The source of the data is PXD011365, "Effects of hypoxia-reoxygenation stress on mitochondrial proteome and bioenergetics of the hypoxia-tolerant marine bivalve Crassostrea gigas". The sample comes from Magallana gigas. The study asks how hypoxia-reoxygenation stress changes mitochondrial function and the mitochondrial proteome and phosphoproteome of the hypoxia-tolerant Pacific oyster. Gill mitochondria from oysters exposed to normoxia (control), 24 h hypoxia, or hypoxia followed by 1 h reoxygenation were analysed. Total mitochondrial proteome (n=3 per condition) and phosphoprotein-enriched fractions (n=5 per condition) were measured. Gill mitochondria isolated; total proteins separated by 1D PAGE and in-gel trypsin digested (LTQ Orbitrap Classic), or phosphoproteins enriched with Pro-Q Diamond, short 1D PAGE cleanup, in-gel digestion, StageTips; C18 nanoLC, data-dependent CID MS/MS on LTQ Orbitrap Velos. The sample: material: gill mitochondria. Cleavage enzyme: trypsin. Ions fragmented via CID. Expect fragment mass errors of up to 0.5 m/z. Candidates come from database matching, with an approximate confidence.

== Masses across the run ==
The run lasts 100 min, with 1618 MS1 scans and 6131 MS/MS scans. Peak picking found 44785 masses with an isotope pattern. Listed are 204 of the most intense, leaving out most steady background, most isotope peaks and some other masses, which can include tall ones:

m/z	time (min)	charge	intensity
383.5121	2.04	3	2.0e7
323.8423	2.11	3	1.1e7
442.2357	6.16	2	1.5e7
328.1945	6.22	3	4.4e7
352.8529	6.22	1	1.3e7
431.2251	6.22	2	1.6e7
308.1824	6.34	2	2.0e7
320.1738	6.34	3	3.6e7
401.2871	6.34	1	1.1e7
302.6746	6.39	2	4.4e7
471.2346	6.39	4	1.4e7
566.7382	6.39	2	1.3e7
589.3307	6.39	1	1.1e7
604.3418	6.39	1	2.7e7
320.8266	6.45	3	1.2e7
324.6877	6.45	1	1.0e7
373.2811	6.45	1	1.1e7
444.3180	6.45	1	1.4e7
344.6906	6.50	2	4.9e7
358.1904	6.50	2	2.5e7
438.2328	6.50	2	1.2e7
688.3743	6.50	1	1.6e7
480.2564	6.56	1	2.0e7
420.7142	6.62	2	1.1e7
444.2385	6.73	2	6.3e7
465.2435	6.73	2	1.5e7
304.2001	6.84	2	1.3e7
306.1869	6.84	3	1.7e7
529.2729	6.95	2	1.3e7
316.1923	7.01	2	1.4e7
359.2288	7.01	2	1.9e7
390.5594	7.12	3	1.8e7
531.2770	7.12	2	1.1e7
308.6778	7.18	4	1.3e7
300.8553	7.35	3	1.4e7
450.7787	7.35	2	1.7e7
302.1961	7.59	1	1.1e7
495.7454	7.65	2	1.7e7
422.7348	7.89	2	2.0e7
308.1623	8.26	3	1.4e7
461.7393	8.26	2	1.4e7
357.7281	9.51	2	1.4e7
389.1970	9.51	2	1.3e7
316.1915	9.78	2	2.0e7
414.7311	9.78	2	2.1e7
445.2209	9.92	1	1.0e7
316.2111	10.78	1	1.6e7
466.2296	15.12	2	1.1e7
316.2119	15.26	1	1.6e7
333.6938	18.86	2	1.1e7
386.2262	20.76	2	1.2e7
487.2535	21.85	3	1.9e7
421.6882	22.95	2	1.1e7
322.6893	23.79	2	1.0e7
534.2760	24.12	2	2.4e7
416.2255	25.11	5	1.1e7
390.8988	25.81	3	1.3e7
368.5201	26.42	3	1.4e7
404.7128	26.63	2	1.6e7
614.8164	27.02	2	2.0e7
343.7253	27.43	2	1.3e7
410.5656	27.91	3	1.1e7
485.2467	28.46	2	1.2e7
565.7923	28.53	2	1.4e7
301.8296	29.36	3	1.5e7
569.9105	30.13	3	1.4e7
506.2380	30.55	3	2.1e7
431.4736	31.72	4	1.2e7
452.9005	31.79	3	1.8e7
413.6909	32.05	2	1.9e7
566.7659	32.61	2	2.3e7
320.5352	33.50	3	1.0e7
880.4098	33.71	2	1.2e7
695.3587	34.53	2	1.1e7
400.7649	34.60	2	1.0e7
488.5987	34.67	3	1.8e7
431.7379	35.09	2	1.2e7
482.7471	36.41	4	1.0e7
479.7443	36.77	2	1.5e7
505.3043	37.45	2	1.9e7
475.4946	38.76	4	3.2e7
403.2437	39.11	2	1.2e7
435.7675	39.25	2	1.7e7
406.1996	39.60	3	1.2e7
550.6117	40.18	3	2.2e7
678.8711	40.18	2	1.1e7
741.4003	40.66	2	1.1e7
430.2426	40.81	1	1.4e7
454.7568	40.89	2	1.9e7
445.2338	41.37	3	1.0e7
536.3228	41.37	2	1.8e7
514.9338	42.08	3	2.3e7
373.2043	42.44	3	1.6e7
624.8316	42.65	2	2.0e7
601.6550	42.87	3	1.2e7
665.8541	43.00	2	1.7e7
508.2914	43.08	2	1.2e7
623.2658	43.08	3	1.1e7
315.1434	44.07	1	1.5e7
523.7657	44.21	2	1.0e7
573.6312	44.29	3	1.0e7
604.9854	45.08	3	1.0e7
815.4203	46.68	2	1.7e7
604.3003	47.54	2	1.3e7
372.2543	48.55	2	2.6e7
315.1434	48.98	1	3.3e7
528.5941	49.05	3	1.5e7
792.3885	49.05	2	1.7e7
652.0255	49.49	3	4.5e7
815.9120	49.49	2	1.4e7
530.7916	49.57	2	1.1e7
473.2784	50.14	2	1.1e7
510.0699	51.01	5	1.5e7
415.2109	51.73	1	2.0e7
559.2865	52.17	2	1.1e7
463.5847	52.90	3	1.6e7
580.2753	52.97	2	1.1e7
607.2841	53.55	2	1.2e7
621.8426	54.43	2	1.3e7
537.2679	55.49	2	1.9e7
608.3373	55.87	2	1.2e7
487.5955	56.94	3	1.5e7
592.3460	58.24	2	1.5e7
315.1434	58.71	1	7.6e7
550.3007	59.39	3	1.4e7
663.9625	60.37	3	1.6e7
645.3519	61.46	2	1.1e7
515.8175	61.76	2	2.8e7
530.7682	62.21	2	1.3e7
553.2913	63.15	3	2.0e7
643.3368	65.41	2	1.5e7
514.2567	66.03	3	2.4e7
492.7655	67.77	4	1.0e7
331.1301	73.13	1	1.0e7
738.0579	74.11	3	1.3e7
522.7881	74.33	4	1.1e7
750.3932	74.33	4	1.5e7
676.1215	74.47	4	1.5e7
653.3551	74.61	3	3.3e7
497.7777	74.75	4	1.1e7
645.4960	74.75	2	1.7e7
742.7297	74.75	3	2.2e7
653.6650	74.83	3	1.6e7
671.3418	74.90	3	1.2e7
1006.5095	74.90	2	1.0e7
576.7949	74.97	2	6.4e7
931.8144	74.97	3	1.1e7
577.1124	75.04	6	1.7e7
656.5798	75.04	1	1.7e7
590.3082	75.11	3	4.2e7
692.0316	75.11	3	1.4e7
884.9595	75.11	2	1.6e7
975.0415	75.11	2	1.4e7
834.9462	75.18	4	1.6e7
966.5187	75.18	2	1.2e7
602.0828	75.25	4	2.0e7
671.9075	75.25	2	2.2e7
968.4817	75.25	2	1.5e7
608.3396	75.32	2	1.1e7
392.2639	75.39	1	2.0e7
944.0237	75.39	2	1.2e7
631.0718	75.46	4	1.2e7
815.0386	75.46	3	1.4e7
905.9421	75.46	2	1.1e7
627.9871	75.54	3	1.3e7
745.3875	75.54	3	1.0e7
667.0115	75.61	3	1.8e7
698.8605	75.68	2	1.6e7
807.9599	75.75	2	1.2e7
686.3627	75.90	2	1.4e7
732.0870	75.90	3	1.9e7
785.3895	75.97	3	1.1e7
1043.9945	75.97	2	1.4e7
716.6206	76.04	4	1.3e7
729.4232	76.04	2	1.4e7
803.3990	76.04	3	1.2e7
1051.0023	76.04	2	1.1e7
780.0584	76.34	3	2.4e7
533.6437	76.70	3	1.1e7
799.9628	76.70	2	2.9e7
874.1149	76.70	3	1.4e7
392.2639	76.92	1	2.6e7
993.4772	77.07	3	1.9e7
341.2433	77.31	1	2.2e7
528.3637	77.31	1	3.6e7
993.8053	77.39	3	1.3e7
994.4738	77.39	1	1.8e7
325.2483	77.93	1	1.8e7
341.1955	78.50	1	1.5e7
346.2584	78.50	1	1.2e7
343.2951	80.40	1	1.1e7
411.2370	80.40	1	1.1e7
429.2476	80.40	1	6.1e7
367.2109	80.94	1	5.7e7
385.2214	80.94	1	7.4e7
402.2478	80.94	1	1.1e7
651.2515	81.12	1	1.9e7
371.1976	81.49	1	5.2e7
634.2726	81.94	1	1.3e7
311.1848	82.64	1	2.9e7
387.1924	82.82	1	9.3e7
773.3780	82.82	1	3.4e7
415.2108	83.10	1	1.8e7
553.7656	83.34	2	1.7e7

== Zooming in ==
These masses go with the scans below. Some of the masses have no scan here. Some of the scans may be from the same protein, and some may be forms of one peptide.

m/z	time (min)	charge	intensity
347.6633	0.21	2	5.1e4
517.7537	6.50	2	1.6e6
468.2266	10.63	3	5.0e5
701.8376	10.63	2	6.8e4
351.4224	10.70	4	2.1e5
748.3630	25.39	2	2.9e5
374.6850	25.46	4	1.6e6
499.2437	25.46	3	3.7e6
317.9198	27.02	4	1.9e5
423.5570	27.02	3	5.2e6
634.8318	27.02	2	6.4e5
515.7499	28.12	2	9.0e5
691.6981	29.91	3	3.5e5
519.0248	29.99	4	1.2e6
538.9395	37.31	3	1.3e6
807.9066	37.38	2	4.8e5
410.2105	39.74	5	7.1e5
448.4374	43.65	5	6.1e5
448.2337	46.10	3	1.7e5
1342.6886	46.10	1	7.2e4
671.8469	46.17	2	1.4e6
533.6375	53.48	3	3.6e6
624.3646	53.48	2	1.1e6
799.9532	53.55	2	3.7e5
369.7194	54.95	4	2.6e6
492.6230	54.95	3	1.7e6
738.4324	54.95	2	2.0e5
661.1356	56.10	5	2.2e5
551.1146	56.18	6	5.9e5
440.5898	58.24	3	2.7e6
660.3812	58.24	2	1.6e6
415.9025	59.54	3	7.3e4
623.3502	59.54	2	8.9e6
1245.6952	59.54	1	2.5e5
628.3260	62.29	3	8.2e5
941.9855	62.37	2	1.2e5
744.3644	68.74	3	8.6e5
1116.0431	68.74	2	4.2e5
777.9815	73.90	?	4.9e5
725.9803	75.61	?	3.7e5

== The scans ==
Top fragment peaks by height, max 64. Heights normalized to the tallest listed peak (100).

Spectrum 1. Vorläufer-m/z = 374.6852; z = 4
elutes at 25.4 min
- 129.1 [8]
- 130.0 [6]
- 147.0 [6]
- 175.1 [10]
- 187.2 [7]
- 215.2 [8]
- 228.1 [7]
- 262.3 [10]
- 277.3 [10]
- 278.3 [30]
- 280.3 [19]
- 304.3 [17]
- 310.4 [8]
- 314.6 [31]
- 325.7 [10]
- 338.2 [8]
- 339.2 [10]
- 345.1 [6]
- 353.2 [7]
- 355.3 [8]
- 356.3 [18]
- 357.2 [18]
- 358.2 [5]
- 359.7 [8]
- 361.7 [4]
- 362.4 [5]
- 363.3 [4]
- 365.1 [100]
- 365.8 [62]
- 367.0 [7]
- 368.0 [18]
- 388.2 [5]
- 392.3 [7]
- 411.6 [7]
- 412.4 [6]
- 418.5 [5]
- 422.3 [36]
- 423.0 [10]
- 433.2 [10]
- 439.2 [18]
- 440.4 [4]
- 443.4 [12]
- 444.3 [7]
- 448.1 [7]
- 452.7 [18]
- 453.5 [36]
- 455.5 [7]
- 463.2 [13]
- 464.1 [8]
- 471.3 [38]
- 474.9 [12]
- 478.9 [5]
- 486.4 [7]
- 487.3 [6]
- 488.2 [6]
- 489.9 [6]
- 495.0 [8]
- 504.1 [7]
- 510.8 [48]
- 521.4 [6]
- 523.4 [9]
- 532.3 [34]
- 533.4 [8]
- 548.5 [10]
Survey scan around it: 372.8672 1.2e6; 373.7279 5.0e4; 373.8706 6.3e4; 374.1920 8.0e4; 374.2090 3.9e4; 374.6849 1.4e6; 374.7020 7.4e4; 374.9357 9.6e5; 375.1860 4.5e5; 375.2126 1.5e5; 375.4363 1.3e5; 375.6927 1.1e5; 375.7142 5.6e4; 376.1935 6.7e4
Ion assignments: 278.3 is y2 +MK; 521.4 is y4 +KD; 439.2 is y7^2 +EVQ; 474.9 is y8^2 +A; 532.3 is y9^2 +D; 304.3 is b2 +RF; 433.2 is b3 +E; 548.5 is b4 +D; 310.4 is b5^2 +A; 365.8 is b6-H2O^2 or y6-H2O^2
Match: RFEDAEVQKDMK, probability 0.95
Protein: Stress-70 protein, mitochondrial (CGI_10016162, K1P9D0, Magallana gigas)

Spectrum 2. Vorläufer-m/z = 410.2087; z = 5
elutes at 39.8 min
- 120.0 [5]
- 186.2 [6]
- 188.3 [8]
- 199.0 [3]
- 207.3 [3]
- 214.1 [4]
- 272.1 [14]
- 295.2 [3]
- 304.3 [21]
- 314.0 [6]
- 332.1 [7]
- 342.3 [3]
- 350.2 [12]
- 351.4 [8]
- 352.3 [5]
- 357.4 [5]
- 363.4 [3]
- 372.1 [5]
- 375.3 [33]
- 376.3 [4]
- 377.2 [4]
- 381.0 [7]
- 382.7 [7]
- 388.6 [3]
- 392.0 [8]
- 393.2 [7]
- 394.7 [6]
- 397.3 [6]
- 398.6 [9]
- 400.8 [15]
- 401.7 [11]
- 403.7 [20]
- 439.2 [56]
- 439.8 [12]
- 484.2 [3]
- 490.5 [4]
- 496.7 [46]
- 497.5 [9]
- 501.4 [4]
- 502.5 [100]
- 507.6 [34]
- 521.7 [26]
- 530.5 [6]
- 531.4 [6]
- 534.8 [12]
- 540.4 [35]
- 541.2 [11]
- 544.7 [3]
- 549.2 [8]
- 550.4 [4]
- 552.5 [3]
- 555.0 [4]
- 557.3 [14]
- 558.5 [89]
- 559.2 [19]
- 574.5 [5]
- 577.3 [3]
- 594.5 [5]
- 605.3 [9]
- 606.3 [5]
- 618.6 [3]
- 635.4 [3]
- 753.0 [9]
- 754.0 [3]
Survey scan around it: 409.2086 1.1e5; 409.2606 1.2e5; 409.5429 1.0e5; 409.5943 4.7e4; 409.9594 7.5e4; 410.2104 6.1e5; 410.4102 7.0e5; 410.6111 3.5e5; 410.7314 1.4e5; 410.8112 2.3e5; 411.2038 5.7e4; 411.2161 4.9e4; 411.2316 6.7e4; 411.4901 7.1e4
Ion assignments: -
Match: unknown

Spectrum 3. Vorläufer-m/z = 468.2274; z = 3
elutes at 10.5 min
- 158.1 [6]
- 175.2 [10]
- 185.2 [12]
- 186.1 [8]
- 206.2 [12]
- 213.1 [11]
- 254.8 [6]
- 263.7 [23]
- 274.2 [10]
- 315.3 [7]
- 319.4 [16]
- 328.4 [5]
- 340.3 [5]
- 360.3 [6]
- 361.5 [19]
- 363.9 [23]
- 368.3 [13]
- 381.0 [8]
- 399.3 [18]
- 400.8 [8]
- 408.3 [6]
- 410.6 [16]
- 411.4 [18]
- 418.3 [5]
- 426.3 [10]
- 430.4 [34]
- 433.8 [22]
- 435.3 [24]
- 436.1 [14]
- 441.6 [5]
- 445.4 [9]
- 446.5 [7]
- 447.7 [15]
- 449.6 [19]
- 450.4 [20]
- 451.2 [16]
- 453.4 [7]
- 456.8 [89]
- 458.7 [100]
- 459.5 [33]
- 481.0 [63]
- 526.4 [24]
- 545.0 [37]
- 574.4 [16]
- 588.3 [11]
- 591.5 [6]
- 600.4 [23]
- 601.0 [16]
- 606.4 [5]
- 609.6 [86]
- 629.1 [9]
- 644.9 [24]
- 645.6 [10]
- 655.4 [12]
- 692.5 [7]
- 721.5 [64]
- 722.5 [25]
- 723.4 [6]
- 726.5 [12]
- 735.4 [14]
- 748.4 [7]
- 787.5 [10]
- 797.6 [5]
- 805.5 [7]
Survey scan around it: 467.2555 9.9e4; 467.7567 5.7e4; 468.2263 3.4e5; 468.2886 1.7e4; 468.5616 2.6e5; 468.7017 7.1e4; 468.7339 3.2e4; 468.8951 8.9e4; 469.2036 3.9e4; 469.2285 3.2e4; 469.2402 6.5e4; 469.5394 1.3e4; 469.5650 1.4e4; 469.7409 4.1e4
Ion assignments: 175.2 is y1 +R; 274.2 is y2 +V; 411.4 is y3 +H; 206.2 is y3^2; 526.4 is y4 +D; 263.7 is y4^2; 655.4 is y5 +E; 328.4 is y5^2; 726.5 is y6 +A; 399.3 is y7^2 +A; 481.0 is y8^2 +Y; 545.0 is y9^2 +K; 609.6 is y10^2 +E; 644.9 is y11^2 +A; 748.4 is b7; 426.3 is b4-NH3; 588.3 is b5-H2O; 363.9 is y6^2 or y9^3; 430.4 is y11^3 or b8-H2O^2
Match: NAEKYAAEDHVR, probability 0.99
Protein: Stress-70 protein, mitochondrial (CGI_10016162, K1P9D0, Magallana gigas)

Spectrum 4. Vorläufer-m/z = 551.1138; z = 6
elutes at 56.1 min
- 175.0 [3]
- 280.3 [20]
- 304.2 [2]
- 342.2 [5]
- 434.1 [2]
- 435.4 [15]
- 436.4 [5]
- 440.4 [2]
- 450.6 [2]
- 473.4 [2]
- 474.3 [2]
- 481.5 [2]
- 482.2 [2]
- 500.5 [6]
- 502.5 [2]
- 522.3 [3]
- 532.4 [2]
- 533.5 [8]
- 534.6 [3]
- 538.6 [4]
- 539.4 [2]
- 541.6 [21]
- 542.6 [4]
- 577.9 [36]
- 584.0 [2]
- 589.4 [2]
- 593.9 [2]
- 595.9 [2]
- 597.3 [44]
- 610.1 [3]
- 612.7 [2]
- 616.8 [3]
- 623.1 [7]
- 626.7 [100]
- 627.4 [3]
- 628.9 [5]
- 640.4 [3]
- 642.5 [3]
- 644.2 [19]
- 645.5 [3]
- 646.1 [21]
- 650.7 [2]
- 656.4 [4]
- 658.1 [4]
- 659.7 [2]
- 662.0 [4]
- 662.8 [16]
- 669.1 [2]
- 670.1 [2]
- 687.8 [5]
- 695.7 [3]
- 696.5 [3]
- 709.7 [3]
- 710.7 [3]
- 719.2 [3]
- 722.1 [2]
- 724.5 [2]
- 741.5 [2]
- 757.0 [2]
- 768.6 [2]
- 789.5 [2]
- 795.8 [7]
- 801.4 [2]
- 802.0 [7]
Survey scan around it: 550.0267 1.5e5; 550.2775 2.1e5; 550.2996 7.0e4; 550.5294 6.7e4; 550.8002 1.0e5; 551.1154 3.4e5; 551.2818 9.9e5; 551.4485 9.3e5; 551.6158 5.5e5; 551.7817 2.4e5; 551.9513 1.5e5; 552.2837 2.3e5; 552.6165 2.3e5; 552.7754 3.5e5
Ion assignments: 280.3 is y4^2; 662.8 is y17^3; 627.4 is b6; 541.6 is b10^2
Match: SSFPHANVLQHVTVNIDKAEDVPEDVRER, probability 0.99
Protein: Mitochondria-eating protein C-terminal domain-containing protein (A0A8W8KMA0, Magallana gigas)

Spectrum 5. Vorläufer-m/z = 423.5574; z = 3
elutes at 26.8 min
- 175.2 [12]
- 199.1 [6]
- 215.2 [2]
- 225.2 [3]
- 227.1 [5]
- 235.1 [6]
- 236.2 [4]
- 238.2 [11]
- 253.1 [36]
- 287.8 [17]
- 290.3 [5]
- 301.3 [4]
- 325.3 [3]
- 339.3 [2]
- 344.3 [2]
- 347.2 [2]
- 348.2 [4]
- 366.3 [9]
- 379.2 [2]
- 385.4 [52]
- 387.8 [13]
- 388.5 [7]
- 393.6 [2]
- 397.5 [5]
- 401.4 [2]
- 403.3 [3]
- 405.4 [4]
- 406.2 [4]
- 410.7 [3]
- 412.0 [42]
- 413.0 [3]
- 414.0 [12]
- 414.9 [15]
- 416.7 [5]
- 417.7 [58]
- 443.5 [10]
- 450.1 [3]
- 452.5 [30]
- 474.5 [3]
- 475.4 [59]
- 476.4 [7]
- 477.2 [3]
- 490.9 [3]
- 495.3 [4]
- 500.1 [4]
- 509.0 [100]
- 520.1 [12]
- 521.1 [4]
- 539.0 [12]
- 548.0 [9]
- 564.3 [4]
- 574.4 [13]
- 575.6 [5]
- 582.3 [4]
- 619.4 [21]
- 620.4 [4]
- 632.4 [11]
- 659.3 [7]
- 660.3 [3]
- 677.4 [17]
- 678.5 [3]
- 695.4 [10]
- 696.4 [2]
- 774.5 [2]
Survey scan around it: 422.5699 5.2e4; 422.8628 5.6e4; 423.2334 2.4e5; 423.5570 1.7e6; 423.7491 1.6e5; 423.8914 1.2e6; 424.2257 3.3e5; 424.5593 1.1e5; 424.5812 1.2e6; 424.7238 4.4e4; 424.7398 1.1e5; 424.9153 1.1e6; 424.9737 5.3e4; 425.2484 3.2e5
Ion assignments: 175.2 is y1 +R; 475.4 is y4 +GKD; 238.2 is y4^2; 574.4 is y5 +V; 287.8 is y5^2; 344.3 is y6^2 +L; 774.5 is y7 +S; 387.8 is y7^2; 452.5 is y8^2 +E; 509.0 is y9^2 +I; 385.4 is y10^3 +H; 253.1 is b2 +DH; 366.3 is b3 +I; 495.3 is b4 +E; 582.3 is b5 +S; 695.4 is b6 +L; 548.0 is b10^2; 443.5 is y8-H2O^2; 235.1 is b2-H2O; 564.3 is b5-H2O; 677.4 is b6-H2O; 539.0 is b10-H2O^2; 225.2 is a2; 417.7 is precursor-H2O^3; 476.4 is y4 iso1; 575.6 is y5 iso1; 678.5 is b6-H2O iso1; 696.4 is b6 iso1
Match: DHIESLVGKDR, probability 0.99
Protein: Amidohydrolase 3 domain-containing protein (A0A8W8J3Z7, Magallana gigas)

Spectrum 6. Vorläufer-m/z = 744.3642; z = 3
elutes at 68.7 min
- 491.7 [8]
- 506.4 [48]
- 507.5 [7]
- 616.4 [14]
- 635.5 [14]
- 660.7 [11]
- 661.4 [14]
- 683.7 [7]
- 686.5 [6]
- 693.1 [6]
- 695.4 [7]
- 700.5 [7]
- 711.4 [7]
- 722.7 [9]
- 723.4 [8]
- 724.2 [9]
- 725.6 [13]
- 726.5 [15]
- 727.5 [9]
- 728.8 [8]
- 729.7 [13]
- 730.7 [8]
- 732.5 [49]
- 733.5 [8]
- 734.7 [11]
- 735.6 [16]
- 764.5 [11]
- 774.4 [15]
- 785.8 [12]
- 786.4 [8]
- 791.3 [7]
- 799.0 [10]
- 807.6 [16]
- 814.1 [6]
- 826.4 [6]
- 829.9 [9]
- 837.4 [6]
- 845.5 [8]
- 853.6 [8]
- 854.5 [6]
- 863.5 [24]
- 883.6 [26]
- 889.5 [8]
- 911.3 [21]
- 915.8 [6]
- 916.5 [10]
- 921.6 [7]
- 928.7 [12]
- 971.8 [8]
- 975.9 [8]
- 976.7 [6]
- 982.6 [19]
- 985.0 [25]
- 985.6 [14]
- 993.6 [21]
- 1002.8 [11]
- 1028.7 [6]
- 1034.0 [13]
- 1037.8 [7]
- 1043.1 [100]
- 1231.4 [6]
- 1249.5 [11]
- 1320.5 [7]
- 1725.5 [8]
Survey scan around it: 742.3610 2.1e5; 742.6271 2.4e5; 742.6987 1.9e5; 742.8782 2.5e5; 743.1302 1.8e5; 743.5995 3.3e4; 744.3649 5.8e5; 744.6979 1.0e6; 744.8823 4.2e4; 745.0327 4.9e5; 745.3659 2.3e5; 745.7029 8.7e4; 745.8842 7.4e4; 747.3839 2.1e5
Ion assignments: 506.4 is y4; 635.5 is y5 +E; 764.5 is y6 +E; 911.3 is y7 +M[Oxidation]; 982.6 is y8 +A; 729.7 is y13^2; 785.8 is y14^2 +L; 928.7 is y17^2 +DGL; 661.4 is b6; 774.4 is b7 +L; 889.5 is b8 +D; 660.7 is b13^2; 734.7 is b14^2 +M[Oxidation]; 799.0 is b15^2 +E; 863.5 is b16^2 +E; 993.6 is b18^2 +PY; 1043.1 is b19^2 +V; 616.4 is b12-H2O^2; 725.6 is b14-H2O^2; 507.5 is y4 iso1
Match: VYIDGLLDSTTAAM[Oxidation]EEPYVK, probability 0.99
Protein: Amidohydrolase 3 domain-containing protein (A0A8W8J3Z7, Magallana gigas)

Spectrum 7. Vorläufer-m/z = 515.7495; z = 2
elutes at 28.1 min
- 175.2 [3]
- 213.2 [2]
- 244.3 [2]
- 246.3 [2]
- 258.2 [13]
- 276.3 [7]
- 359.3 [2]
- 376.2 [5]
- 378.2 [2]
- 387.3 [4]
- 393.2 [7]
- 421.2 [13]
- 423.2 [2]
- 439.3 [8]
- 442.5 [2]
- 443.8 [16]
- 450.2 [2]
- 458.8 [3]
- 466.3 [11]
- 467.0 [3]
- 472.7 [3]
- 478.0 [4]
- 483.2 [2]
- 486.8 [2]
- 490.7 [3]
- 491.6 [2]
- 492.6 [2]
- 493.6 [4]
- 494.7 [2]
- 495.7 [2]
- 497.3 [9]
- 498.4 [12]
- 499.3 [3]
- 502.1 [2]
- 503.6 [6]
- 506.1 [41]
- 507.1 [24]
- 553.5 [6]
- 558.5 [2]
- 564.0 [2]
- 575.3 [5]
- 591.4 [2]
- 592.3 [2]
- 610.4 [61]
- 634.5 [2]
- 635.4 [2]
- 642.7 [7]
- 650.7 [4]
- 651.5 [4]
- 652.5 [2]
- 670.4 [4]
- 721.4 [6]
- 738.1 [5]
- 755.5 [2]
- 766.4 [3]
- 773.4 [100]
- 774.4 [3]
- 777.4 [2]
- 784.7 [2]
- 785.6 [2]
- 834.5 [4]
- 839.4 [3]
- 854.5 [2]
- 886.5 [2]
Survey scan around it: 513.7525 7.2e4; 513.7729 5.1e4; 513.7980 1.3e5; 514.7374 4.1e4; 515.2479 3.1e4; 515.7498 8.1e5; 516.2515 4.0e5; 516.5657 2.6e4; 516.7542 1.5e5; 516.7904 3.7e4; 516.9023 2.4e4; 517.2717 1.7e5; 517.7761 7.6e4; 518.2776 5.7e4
Ion assignments: -
Match: not identified

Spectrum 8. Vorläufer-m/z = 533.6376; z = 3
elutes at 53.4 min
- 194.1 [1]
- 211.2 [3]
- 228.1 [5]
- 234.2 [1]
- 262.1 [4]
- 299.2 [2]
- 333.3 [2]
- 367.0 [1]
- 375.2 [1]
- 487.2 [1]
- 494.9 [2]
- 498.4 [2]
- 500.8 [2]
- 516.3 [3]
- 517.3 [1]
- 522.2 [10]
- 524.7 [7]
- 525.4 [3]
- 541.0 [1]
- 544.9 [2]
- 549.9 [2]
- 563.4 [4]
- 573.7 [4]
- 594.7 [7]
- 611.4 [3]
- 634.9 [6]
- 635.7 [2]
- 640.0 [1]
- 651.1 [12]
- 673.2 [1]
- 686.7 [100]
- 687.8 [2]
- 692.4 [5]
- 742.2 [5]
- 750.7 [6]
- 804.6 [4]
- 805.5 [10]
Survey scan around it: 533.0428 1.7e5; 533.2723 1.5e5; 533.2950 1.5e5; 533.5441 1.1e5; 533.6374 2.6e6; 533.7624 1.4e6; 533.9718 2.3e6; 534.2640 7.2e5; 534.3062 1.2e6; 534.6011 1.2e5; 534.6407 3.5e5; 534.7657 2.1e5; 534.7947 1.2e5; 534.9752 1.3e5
Ion assignments: 594.7 is y11^2; 651.1 is y12^2 +L; 686.7 is y13^2 +A; 750.7 is y14^2 +Q; 228.1 is b2 +VQ; 299.2 is b3 +A; 211.2 is b2-NH3; 611.4 is a6
Match: VQALVQEVFGRAPGK, probability 0.90
Protein: Stress-70 protein, mitochondrial (CGI_10016162, K1P9D0, Magallana gigas)

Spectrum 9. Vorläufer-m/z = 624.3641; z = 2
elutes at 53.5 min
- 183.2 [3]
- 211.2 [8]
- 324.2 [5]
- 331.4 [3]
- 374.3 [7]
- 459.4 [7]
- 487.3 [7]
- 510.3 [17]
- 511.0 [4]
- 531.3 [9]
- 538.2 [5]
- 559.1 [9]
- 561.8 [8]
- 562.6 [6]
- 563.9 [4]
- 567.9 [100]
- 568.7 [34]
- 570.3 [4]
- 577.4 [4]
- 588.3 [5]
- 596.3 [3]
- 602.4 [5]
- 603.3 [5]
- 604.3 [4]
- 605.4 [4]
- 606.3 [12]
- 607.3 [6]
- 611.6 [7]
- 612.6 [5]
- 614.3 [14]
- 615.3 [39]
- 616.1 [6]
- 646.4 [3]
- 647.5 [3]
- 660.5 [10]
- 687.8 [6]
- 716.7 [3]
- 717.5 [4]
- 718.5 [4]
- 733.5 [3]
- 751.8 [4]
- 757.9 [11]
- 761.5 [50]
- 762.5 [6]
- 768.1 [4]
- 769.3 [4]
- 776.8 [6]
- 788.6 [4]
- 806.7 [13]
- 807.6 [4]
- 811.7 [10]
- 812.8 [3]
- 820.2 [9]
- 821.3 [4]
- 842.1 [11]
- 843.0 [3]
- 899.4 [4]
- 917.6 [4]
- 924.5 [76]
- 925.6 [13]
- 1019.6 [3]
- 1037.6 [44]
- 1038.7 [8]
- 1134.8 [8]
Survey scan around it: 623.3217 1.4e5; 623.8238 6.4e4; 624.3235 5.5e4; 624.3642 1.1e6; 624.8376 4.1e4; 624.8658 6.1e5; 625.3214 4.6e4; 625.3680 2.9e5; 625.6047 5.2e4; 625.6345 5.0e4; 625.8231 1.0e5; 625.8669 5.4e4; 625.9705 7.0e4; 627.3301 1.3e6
Ion assignments: 331.4 is y3 +IAK; 531.3 is y5 +SI; 660.5 is y6 +E; 761.5 is y7 +T; 924.5 is y8 +Y; 1037.6 is y9 +I; 1134.8 is y10 +P; 567.9 is y10^2; 211.2 is b2 +LP; 324.2 is b3 +I; 487.3 is b4 +Y; 588.3 is b5 +T; 717.5 is b6 +E; 917.6 is b8 +SI; 1019.6 is y9-H2O; 510.3 is y9-H2O^2; 559.1 is y10-H2O^2; 570.3 is b5-H2O; 183.2 is a2; 459.4 is a4; 615.3 is precursor-H2O^2; 762.5 is y7 iso1; 925.6 is y8 iso1; 1038.7 is y9 iso1
Match: LPIYTESIIAK, probability 0.99
Protein: Myosin heavy chain, striated muscle (CGI_10025109, K1QRU8, Magallana gigas)

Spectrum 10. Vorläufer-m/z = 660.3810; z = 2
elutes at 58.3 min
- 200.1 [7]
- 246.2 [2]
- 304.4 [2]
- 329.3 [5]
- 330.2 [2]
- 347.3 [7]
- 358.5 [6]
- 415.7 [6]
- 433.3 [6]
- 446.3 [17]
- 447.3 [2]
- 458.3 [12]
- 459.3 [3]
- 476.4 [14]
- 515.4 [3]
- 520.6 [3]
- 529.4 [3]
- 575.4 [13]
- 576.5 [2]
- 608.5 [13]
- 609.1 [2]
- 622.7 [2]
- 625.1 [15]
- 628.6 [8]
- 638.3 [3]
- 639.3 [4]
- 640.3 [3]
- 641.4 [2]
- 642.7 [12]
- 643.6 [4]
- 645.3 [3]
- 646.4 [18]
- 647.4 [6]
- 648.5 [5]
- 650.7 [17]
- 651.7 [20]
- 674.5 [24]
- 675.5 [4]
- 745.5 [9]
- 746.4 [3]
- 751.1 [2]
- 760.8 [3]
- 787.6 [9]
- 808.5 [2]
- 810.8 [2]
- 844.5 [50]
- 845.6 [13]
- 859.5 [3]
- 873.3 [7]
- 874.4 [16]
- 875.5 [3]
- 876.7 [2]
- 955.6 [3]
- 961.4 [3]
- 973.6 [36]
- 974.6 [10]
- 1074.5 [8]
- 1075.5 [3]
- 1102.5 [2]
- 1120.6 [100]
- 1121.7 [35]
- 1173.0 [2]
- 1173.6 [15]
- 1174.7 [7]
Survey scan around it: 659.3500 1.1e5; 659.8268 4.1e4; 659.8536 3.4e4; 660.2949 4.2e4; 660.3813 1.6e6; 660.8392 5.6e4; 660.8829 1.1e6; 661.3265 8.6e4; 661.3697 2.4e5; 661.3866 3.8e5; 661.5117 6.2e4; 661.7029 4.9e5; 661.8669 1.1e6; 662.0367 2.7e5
Ion assignments: 246.2 is y2 +VK; 446.3 is y4 +SL; 575.4 is y5 +E; 674.5 is y6 +V; 787.6 is y7 +I; 844.5 is y8 +G; 973.6 is y9 +E; 1120.6 is y10 +F; 625.1 is y11^2 +K; 200.1 is b2 +AK; 347.3 is b3 +F; 476.4 is b4 +E; 646.4 is b6 +GI; 745.5 is b7 +V; 874.4 is b8 +E; 961.4 is b9 +S; 1074.5 is b10 +L; 1173.6 is b11 +V; 955.6 is y9-H2O; 329.3 is b3-H2O; 458.3 is b4-H2O; 515.4 is b5-H2O; 651.7 is precursor-H2O^2; 447.3 is y4 iso1; 576.5 is y5 iso1; 647.4 is b6 iso1; 675.5 is y6 iso1; 746.4 is b7 iso1; 845.6 is y8 iso1; 875.5 is b8 iso1; 974.6 is y9 iso1; 1075.5 is b10 iso1; 1121.7 is y10 iso1; 1174.7 is b11 iso1
Match: AKFEGIVESLVK, probability 0.99
Protein: Stress-70 protein, mitochondrial (CGI_10016162, K1P9D0, Magallana gigas)

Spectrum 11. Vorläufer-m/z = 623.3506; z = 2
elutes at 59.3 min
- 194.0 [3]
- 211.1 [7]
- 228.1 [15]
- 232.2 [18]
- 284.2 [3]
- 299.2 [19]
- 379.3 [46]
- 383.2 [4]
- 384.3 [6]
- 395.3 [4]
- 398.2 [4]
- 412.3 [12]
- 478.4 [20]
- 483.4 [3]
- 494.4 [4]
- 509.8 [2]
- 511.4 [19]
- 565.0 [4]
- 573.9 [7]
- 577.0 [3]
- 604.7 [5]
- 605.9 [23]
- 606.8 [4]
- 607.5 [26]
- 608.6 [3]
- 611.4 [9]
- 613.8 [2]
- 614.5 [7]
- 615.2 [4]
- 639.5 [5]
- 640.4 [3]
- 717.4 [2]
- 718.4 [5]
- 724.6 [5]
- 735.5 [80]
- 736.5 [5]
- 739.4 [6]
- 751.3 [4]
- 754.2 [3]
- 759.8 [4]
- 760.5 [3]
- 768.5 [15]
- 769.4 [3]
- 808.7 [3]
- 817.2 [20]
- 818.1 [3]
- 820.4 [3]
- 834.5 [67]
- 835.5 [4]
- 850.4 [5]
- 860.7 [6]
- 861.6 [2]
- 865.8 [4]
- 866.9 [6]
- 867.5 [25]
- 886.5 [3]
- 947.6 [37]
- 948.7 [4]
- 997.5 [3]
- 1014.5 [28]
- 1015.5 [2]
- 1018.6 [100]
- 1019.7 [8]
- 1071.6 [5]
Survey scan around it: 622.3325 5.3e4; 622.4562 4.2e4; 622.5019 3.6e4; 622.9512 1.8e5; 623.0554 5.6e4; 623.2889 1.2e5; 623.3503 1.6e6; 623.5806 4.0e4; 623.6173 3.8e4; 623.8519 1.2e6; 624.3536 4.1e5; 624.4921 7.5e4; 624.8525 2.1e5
Compared with scan 8, this peptide measures about 353.20 Da lighter. Shared peaks include scan 8's b2 and b3. Moved by the same mass, divided by the ion's charge: scan 8's y13^2 to 509.8 (y9^2 here), y14^2 to 573.9 (y10^2 here).
Ion assignments: 232.2 is y2 +GR; 379.3 is y3 +F; 478.4 is y4 +V; 607.5 is y5 +E; 735.5 is y6 +Q; 834.5 is y7 +V; 947.6 is y8 +L; 1018.6 is y9 +A; 509.8 is y9^2; 573.9 is y10^2 +Q; 228.1 is b2 +VQ; 299.2 is b3 +A; 412.3 is b4 +L; 511.4 is b5 +V; 639.5 is b6 +Q; 768.5 is b7 +E; 867.5 is b8 +V; 1071.6 is b10 +FG; 717.4 is y6-H2O; 718.4 is y6-NH3; 395.3 is b4-NH3; 494.4 is b5-NH3; 997.5 is b9-NH3; 384.3 is a4; 483.4 is a5; 611.4 is a6; 614.5 is precursor-H2O^2; 608.6 is y5 iso1; 640.4 is b6 iso1; 736.5 is y6 iso1; 769.4 is b7 iso1; 835.5 is y7 iso1; 948.7 is y8 iso1; 1019.7 is y9 iso1
Match: VQALVQEVFGR, probability 0.99
Protein: Stress-70 protein, mitochondrial (CGI_10016162, K1P9D0, Magallana gigas)

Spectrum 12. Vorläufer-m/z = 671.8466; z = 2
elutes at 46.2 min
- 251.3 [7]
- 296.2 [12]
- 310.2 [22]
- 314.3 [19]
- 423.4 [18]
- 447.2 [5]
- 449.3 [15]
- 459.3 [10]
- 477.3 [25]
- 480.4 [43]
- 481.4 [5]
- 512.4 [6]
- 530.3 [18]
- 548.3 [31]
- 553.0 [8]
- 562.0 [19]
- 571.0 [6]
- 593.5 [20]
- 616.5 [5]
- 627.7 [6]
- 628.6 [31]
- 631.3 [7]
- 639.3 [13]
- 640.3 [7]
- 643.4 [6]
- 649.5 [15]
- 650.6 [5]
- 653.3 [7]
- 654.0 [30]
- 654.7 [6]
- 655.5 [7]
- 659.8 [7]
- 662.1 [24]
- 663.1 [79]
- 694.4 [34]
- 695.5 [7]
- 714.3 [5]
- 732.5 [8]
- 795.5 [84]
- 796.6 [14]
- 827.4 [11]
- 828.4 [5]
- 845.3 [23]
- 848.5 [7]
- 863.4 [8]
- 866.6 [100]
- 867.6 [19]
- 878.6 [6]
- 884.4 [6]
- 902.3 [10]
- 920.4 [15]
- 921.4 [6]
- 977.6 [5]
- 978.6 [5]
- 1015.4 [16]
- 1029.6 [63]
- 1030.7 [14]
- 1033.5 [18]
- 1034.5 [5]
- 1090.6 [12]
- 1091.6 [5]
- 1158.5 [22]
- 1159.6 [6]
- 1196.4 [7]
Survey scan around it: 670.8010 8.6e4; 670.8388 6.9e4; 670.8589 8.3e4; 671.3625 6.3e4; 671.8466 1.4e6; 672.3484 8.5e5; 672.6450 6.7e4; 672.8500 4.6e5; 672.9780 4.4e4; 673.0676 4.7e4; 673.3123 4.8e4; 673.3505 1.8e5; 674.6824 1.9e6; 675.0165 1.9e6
Ion assignments: 310.2 is y2 +YK; 423.4 is y3 +I; 480.4 is y4 +G; 593.5 is y5 +I; 694.4 is y6 +T; 795.5 is y7 +T; 866.6 is y8 +A; 1029.6 is y9 +Y; 1158.5 is y10 +E; 628.6 is y11^2 +P; 314.3 is b3 +SPE; 477.3 is b4 +Y; 548.3 is b5 +A; 649.5 is b6 +T; 863.4 is b8 +TI; 920.4 is b9 +G; 1033.5 is b10 +I; 848.5 is y8-H2O; 296.2 is b3-H2O; 459.3 is b4-H2O; 530.3 is b5-H2O; 631.3 is b6-H2O; 732.5 is b7-H2O; 845.3 is b8-H2O; 902.3 is b9-H2O; 1015.4 is b10-H2O; 449.3 is a4; 663.1 is precursor-H2O^2; 481.4 is y4 iso1; 650.6 is b6 iso1; 695.5 is y6 iso1; 796.6 is y7 iso1; 867.6 is y8 iso1; 921.4 is b9 iso1; 1030.7 is y9 iso1; 1034.5 is b10 iso1; 1159.6 is y10 iso1
Match: SPEYATTIGIYK, probability 0.99
Protein: Cathepsin propeptide inhibitor domain-containing protein (CGI_10017893, K1Q5X7, Magallana gigas)

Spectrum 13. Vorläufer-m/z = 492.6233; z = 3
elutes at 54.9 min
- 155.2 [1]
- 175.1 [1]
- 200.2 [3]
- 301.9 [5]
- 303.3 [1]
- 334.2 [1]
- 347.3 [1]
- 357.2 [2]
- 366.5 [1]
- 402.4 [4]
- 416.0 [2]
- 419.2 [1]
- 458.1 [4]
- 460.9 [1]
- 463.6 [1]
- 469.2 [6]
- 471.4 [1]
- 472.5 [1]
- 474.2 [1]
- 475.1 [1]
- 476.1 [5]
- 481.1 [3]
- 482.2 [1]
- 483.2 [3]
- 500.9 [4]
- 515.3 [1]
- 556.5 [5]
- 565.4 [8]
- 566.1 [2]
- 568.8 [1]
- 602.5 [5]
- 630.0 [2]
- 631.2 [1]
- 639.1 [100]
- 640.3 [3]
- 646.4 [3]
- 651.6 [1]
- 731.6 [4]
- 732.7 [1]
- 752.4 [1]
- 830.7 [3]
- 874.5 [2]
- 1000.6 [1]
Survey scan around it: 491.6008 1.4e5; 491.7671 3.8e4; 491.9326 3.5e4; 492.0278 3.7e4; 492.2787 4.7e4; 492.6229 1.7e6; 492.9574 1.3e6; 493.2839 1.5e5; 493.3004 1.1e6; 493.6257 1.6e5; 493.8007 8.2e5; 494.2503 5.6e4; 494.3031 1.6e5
Relative to scan 10, this peptide measures about 156.10 Da heavier. Shared peaks include scan 10's b2, b4 and b6. Moved by the same mass: scan 10's y2 to 402.4 (y3 here), y4 to 602.5 (y5 here), y5 to 731.6 (y6 here), y6 to 830.7 (y7 here).
Ion assignments: 402.4 is y3 +VKR; 602.5 is y5 +SL; 301.9 is y5^2; 731.6 is y6 +E; 830.7 is y7 +V; 500.9 is y9^2 +GI; 565.4 is y10^2 +E; 639.1 is y11^2 +F; 469.2 is y12^3 +K; 200.2 is b2 +AK; 476.1 is b4 +FE; 646.4 is b6 +GI; 556.5 is y10-H2O^2; 630.0 is y11-H2O^2; 732.7 is y6 iso1
Match: AKFEGIVESLVKR, probability 0.99
Protein: Stress-70 protein, mitochondrial (CGI_10016162, K1P9D0, Magallana gigas)

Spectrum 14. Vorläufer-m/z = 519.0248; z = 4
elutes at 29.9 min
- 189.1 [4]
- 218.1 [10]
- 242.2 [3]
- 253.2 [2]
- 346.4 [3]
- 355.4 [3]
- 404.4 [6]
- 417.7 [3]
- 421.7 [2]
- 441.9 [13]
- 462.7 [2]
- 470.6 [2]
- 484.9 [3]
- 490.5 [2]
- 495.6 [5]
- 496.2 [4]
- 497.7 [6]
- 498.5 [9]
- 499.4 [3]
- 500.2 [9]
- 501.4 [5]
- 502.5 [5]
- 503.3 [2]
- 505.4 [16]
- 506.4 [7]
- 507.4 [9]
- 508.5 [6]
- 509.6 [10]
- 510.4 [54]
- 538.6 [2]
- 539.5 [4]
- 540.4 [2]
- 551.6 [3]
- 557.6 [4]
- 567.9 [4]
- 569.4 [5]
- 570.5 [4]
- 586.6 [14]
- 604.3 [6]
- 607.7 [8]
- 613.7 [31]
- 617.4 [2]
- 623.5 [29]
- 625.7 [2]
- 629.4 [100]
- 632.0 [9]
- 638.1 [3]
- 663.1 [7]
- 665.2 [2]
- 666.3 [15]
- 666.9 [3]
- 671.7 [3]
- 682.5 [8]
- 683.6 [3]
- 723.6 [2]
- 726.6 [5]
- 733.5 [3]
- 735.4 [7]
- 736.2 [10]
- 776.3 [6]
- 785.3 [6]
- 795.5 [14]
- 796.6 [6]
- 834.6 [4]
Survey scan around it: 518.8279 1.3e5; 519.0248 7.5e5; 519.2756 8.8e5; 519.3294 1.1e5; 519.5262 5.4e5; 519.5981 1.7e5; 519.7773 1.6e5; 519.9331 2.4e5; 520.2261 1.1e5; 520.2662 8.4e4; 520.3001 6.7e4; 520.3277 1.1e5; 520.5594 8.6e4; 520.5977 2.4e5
Ion assignments: 218.1 is y2 +AK; 404.4 is y4 +GE; 505.4 is y5 +T; 733.5 is y7 +EV; 586.6 is y16^3; 629.4 is y17^3 +Q; 189.1 is b2 +ST; 613.7 is b11^2; 500.2 is b5-NH3; 506.4 is y5 iso1
Match: STQTVVEKRPVDEVTGEAK, probability 0.99
Protein: Sema domain-containing protein (A0A8W8LTF4, Magallana gigas)

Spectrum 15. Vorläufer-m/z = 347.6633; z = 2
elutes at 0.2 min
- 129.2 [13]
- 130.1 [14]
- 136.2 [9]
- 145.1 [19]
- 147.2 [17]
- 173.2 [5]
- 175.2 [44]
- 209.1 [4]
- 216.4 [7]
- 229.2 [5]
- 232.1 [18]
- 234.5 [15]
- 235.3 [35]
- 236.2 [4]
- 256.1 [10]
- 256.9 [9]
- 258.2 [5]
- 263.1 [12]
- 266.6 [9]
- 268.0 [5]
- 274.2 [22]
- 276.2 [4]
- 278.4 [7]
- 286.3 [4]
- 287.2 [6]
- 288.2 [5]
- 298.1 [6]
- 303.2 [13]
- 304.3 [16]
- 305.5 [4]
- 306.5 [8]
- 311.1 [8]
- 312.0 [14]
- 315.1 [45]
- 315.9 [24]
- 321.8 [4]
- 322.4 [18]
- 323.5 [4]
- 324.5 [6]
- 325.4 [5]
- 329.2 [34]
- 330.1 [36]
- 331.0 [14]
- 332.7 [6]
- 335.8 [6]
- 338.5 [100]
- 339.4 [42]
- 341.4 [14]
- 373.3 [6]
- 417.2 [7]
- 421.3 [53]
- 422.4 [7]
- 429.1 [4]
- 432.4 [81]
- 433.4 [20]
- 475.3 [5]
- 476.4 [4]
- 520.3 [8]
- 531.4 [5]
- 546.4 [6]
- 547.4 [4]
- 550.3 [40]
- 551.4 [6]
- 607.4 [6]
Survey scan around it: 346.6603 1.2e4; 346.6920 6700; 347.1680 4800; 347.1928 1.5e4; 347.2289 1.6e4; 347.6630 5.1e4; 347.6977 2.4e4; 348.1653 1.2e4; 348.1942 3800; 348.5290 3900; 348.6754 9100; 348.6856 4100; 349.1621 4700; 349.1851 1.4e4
Ion assignments: -
Match: unknown

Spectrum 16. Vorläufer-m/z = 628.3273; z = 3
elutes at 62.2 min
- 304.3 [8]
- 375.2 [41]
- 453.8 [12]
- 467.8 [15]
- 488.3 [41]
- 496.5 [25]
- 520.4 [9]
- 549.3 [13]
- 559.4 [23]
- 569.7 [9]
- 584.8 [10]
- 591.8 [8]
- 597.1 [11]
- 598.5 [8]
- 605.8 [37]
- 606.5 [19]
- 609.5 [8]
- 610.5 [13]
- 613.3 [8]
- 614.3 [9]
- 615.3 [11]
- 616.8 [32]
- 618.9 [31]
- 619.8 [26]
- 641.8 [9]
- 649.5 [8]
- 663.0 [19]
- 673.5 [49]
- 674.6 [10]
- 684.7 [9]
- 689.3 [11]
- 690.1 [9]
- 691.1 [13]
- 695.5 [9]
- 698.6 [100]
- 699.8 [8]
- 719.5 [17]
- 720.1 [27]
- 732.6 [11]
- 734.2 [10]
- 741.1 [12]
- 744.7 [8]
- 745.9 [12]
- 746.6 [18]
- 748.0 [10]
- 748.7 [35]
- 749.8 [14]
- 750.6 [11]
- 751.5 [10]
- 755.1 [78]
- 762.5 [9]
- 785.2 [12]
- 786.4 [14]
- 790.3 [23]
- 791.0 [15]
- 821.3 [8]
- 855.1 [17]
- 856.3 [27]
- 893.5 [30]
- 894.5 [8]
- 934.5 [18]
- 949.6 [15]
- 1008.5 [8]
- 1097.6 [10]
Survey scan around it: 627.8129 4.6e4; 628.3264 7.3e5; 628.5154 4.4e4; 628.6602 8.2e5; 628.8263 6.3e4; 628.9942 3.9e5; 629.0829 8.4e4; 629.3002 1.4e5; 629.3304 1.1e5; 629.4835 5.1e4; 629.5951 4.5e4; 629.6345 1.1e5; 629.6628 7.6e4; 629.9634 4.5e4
Ion assignments: 304.3 is y2 +ER; 375.2 is y3 +A; 488.3 is y4 +L; 559.4 is y5 +A; 673.5 is y6 +N; 786.4 is y7 +L; 949.6 is y8 +Y; 613.3 is y10^2 +YI; 748.7 is y12^2 +DR; 856.3 is y14^2 +DV; 821.3 is b7; 934.5 is b8 +I; 467.8 is b8^2; 1097.6 is b9 +Y; 549.3 is b9^2; 605.8 is b10^2 +L; 663.0 is b11^2 +N; 698.6 is b12^2 +A; 755.1 is b13^2 +L; 855.1 is b15^2 +AE; 674.6 is y6 iso1
Match: ATDVDRYIYLNALAER, probability 0.99
Protein: Malic enzyme (A0A8W8JA78, Magallana gigas)

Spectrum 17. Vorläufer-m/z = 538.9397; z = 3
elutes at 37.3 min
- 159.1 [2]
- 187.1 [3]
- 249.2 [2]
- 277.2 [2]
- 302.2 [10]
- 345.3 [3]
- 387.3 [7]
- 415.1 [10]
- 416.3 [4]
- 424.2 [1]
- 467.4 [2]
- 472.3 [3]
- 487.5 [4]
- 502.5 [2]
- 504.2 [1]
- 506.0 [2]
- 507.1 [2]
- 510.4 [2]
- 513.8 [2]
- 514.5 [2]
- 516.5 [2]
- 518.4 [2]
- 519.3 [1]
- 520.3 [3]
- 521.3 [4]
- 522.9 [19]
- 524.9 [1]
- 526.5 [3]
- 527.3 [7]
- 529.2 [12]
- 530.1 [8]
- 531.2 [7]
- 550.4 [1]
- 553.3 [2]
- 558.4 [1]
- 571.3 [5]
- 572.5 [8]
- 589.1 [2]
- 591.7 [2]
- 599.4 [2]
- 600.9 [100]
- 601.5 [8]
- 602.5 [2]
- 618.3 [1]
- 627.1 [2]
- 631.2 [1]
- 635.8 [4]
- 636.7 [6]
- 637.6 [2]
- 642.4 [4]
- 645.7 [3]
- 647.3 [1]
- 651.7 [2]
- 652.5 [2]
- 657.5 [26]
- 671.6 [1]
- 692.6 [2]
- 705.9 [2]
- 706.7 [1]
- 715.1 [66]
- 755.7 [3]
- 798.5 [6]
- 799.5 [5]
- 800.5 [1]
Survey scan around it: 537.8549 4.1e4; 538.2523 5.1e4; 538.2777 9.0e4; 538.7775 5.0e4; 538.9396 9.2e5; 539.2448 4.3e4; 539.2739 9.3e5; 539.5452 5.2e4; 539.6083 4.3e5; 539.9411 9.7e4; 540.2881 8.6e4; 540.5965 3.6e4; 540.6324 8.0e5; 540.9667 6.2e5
Ion assignments: 345.3 is y3 +GIR; 487.5 is y9^2; 522.9 is y10^2 +A; 572.5 is y11^2 +V; 600.9 is y12^2 +G; 657.5 is y13^2 +I; 715.1 is y14^2 +D; 187.1 is b2 +DA; 302.2 is b3 +D; 415.1 is b4 +I; 472.3 is b5 +G; 571.3 is b6 +V; 635.8 is b13^2
Match: DADIGVAEANKDAGIR, probability 0.99
Protein: Flotillin-2 (CGI_10024320, K1QGA2, Magallana gigas)

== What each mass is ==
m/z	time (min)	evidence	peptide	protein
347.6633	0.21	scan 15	unknown	-
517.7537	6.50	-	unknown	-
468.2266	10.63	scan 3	NAEKYAAEDHVR	Stress-70 protein, mitochondrial (K1P9D0)
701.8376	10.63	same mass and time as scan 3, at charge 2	NAEKYAAEDHVR	Stress-70 protein, mitochondrial (K1P9D0)
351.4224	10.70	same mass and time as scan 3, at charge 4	NAEKYAAEDHVR	Stress-70 protein, mitochondrial (K1P9D0)
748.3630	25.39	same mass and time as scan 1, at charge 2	RFEDAEVQKDMK	Stress-70 protein, mitochondrial (K1P9D0)
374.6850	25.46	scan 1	RFEDAEVQKDMK	Stress-70 protein, mitochondrial (K1P9D0)
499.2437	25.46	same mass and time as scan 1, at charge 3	RFEDAEVQKDMK	Stress-70 protein, mitochondrial (K1P9D0)
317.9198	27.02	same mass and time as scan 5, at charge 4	DHIESLVGKDR	Amidohydrolase 3 domain-containing protein (A0A8W8J3Z7)
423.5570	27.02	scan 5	DHIESLVGKDR	Amidohydrolase 3 domain-containing protein (A0A8W8J3Z7)
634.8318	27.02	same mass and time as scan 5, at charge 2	DHIESLVGKDR	Amidohydrolase 3 domain-containing protein (A0A8W8J3Z7)
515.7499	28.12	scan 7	unknown	-
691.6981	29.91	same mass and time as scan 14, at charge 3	STQTVVEKRPVDEVTGEAK	Sema domain-containing protein (A0A8W8LTF4)
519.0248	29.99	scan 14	STQTVVEKRPVDEVTGEAK	Sema domain-containing protein (A0A8W8LTF4)
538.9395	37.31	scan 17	DADIGVAEANKDAGIR	Flotillin-2 (K1QGA2)
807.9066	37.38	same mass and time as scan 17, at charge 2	DADIGVAEANKDAGIR	Flotillin-2 (K1QGA2)
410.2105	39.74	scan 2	unknown	-
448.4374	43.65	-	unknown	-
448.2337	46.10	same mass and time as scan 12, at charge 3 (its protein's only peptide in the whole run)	SPEYATTIGIYK	Cathepsin propeptide inhibitor domain-containing protein (K1Q5X7) (rests on one peptide)
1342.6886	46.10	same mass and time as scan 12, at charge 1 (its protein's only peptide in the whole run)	SPEYATTIGIYK	Cathepsin propeptide inhibitor domain-containing protein (K1Q5X7) (rests on one peptide)
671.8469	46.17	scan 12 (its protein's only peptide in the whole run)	SPEYATTIGIYK	Cathepsin propeptide inhibitor domain-containing protein (K1Q5X7) (rests on one peptide)
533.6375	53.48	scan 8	VQALVQEVFGRAPGK	Stress-70 protein, mitochondrial (K1P9D0)
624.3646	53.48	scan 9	LPIYTESIIAK	Myosin heavy chain, striated muscle (K1QRU8)
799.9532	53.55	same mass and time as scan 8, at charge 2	VQALVQEVFGRAPGK	Stress-70 protein, mitochondrial (K1P9D0)
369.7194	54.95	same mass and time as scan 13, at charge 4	AKFEGIVESLVKR	Stress-70 protein, mitochondrial (K1P9D0)
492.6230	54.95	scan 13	AKFEGIVESLVKR	Stress-70 protein, mitochondrial (K1P9D0)
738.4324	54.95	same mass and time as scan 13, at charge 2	AKFEGIVESLVKR	Stress-70 protein, mitochondrial (K1P9D0)
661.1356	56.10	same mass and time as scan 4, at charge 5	SSFPHANVLQHVTVNIDKAEDVPEDVRER	Mitochondria-eating protein C-terminal domain-containing protein (A0A8W8KMA0)
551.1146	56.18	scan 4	SSFPHANVLQHVTVNIDKAEDVPEDVRER	Mitochondria-eating protein C-terminal domain-containing protein (A0A8W8KMA0)
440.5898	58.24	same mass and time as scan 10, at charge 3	AKFEGIVESLVK	Stress-70 protein, mitochondrial (K1P9D0)
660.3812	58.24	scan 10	AKFEGIVESLVK	Stress-70 protein, mitochondrial (K1P9D0)
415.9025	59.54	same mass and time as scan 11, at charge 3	VQALVQEVFGR	Stress-70 protein, mitochondrial (K1P9D0)
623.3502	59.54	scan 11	VQALVQEVFGR	Stress-70 protein, mitochondrial (K1P9D0)
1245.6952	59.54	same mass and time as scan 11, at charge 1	VQALVQEVFGR	Stress-70 protein, mitochondrial (K1P9D0)
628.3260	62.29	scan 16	ATDVDRYIYLNALAER	Malic enzyme (A0A8W8JA78)
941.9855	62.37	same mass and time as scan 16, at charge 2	ATDVDRYIYLNALAER	Malic enzyme (A0A8W8JA78)
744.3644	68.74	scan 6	VYIDGLLDSTTAAM[Oxidation]EEPYVK	Amidohydrolase 3 domain-containing protein (A0A8W8J3Z7)
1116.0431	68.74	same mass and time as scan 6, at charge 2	VYIDGLLDSTTAAM[Oxidation]EEPYVK	Amidohydrolase 3 domain-containing protein (A0A8W8J3Z7)
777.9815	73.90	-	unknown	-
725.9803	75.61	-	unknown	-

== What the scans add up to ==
- Scans 1, 3, 8, 10, 11 and 13: 6 peptides of Stress-70 protein, mitochondrial (CGI_10016162, K1P9D0, Magallana gigas). These scans cover residues 143-154, 365-377, 411-425 and 580-591 of its 703 residues.
- Scans 5 and 6: 2 peptides of Amidohydrolase 3 domain-containing protein (A0A8W8J3Z7, Magallana gigas). These scans cover residues 308-327 and 432-442 of its 586 residues.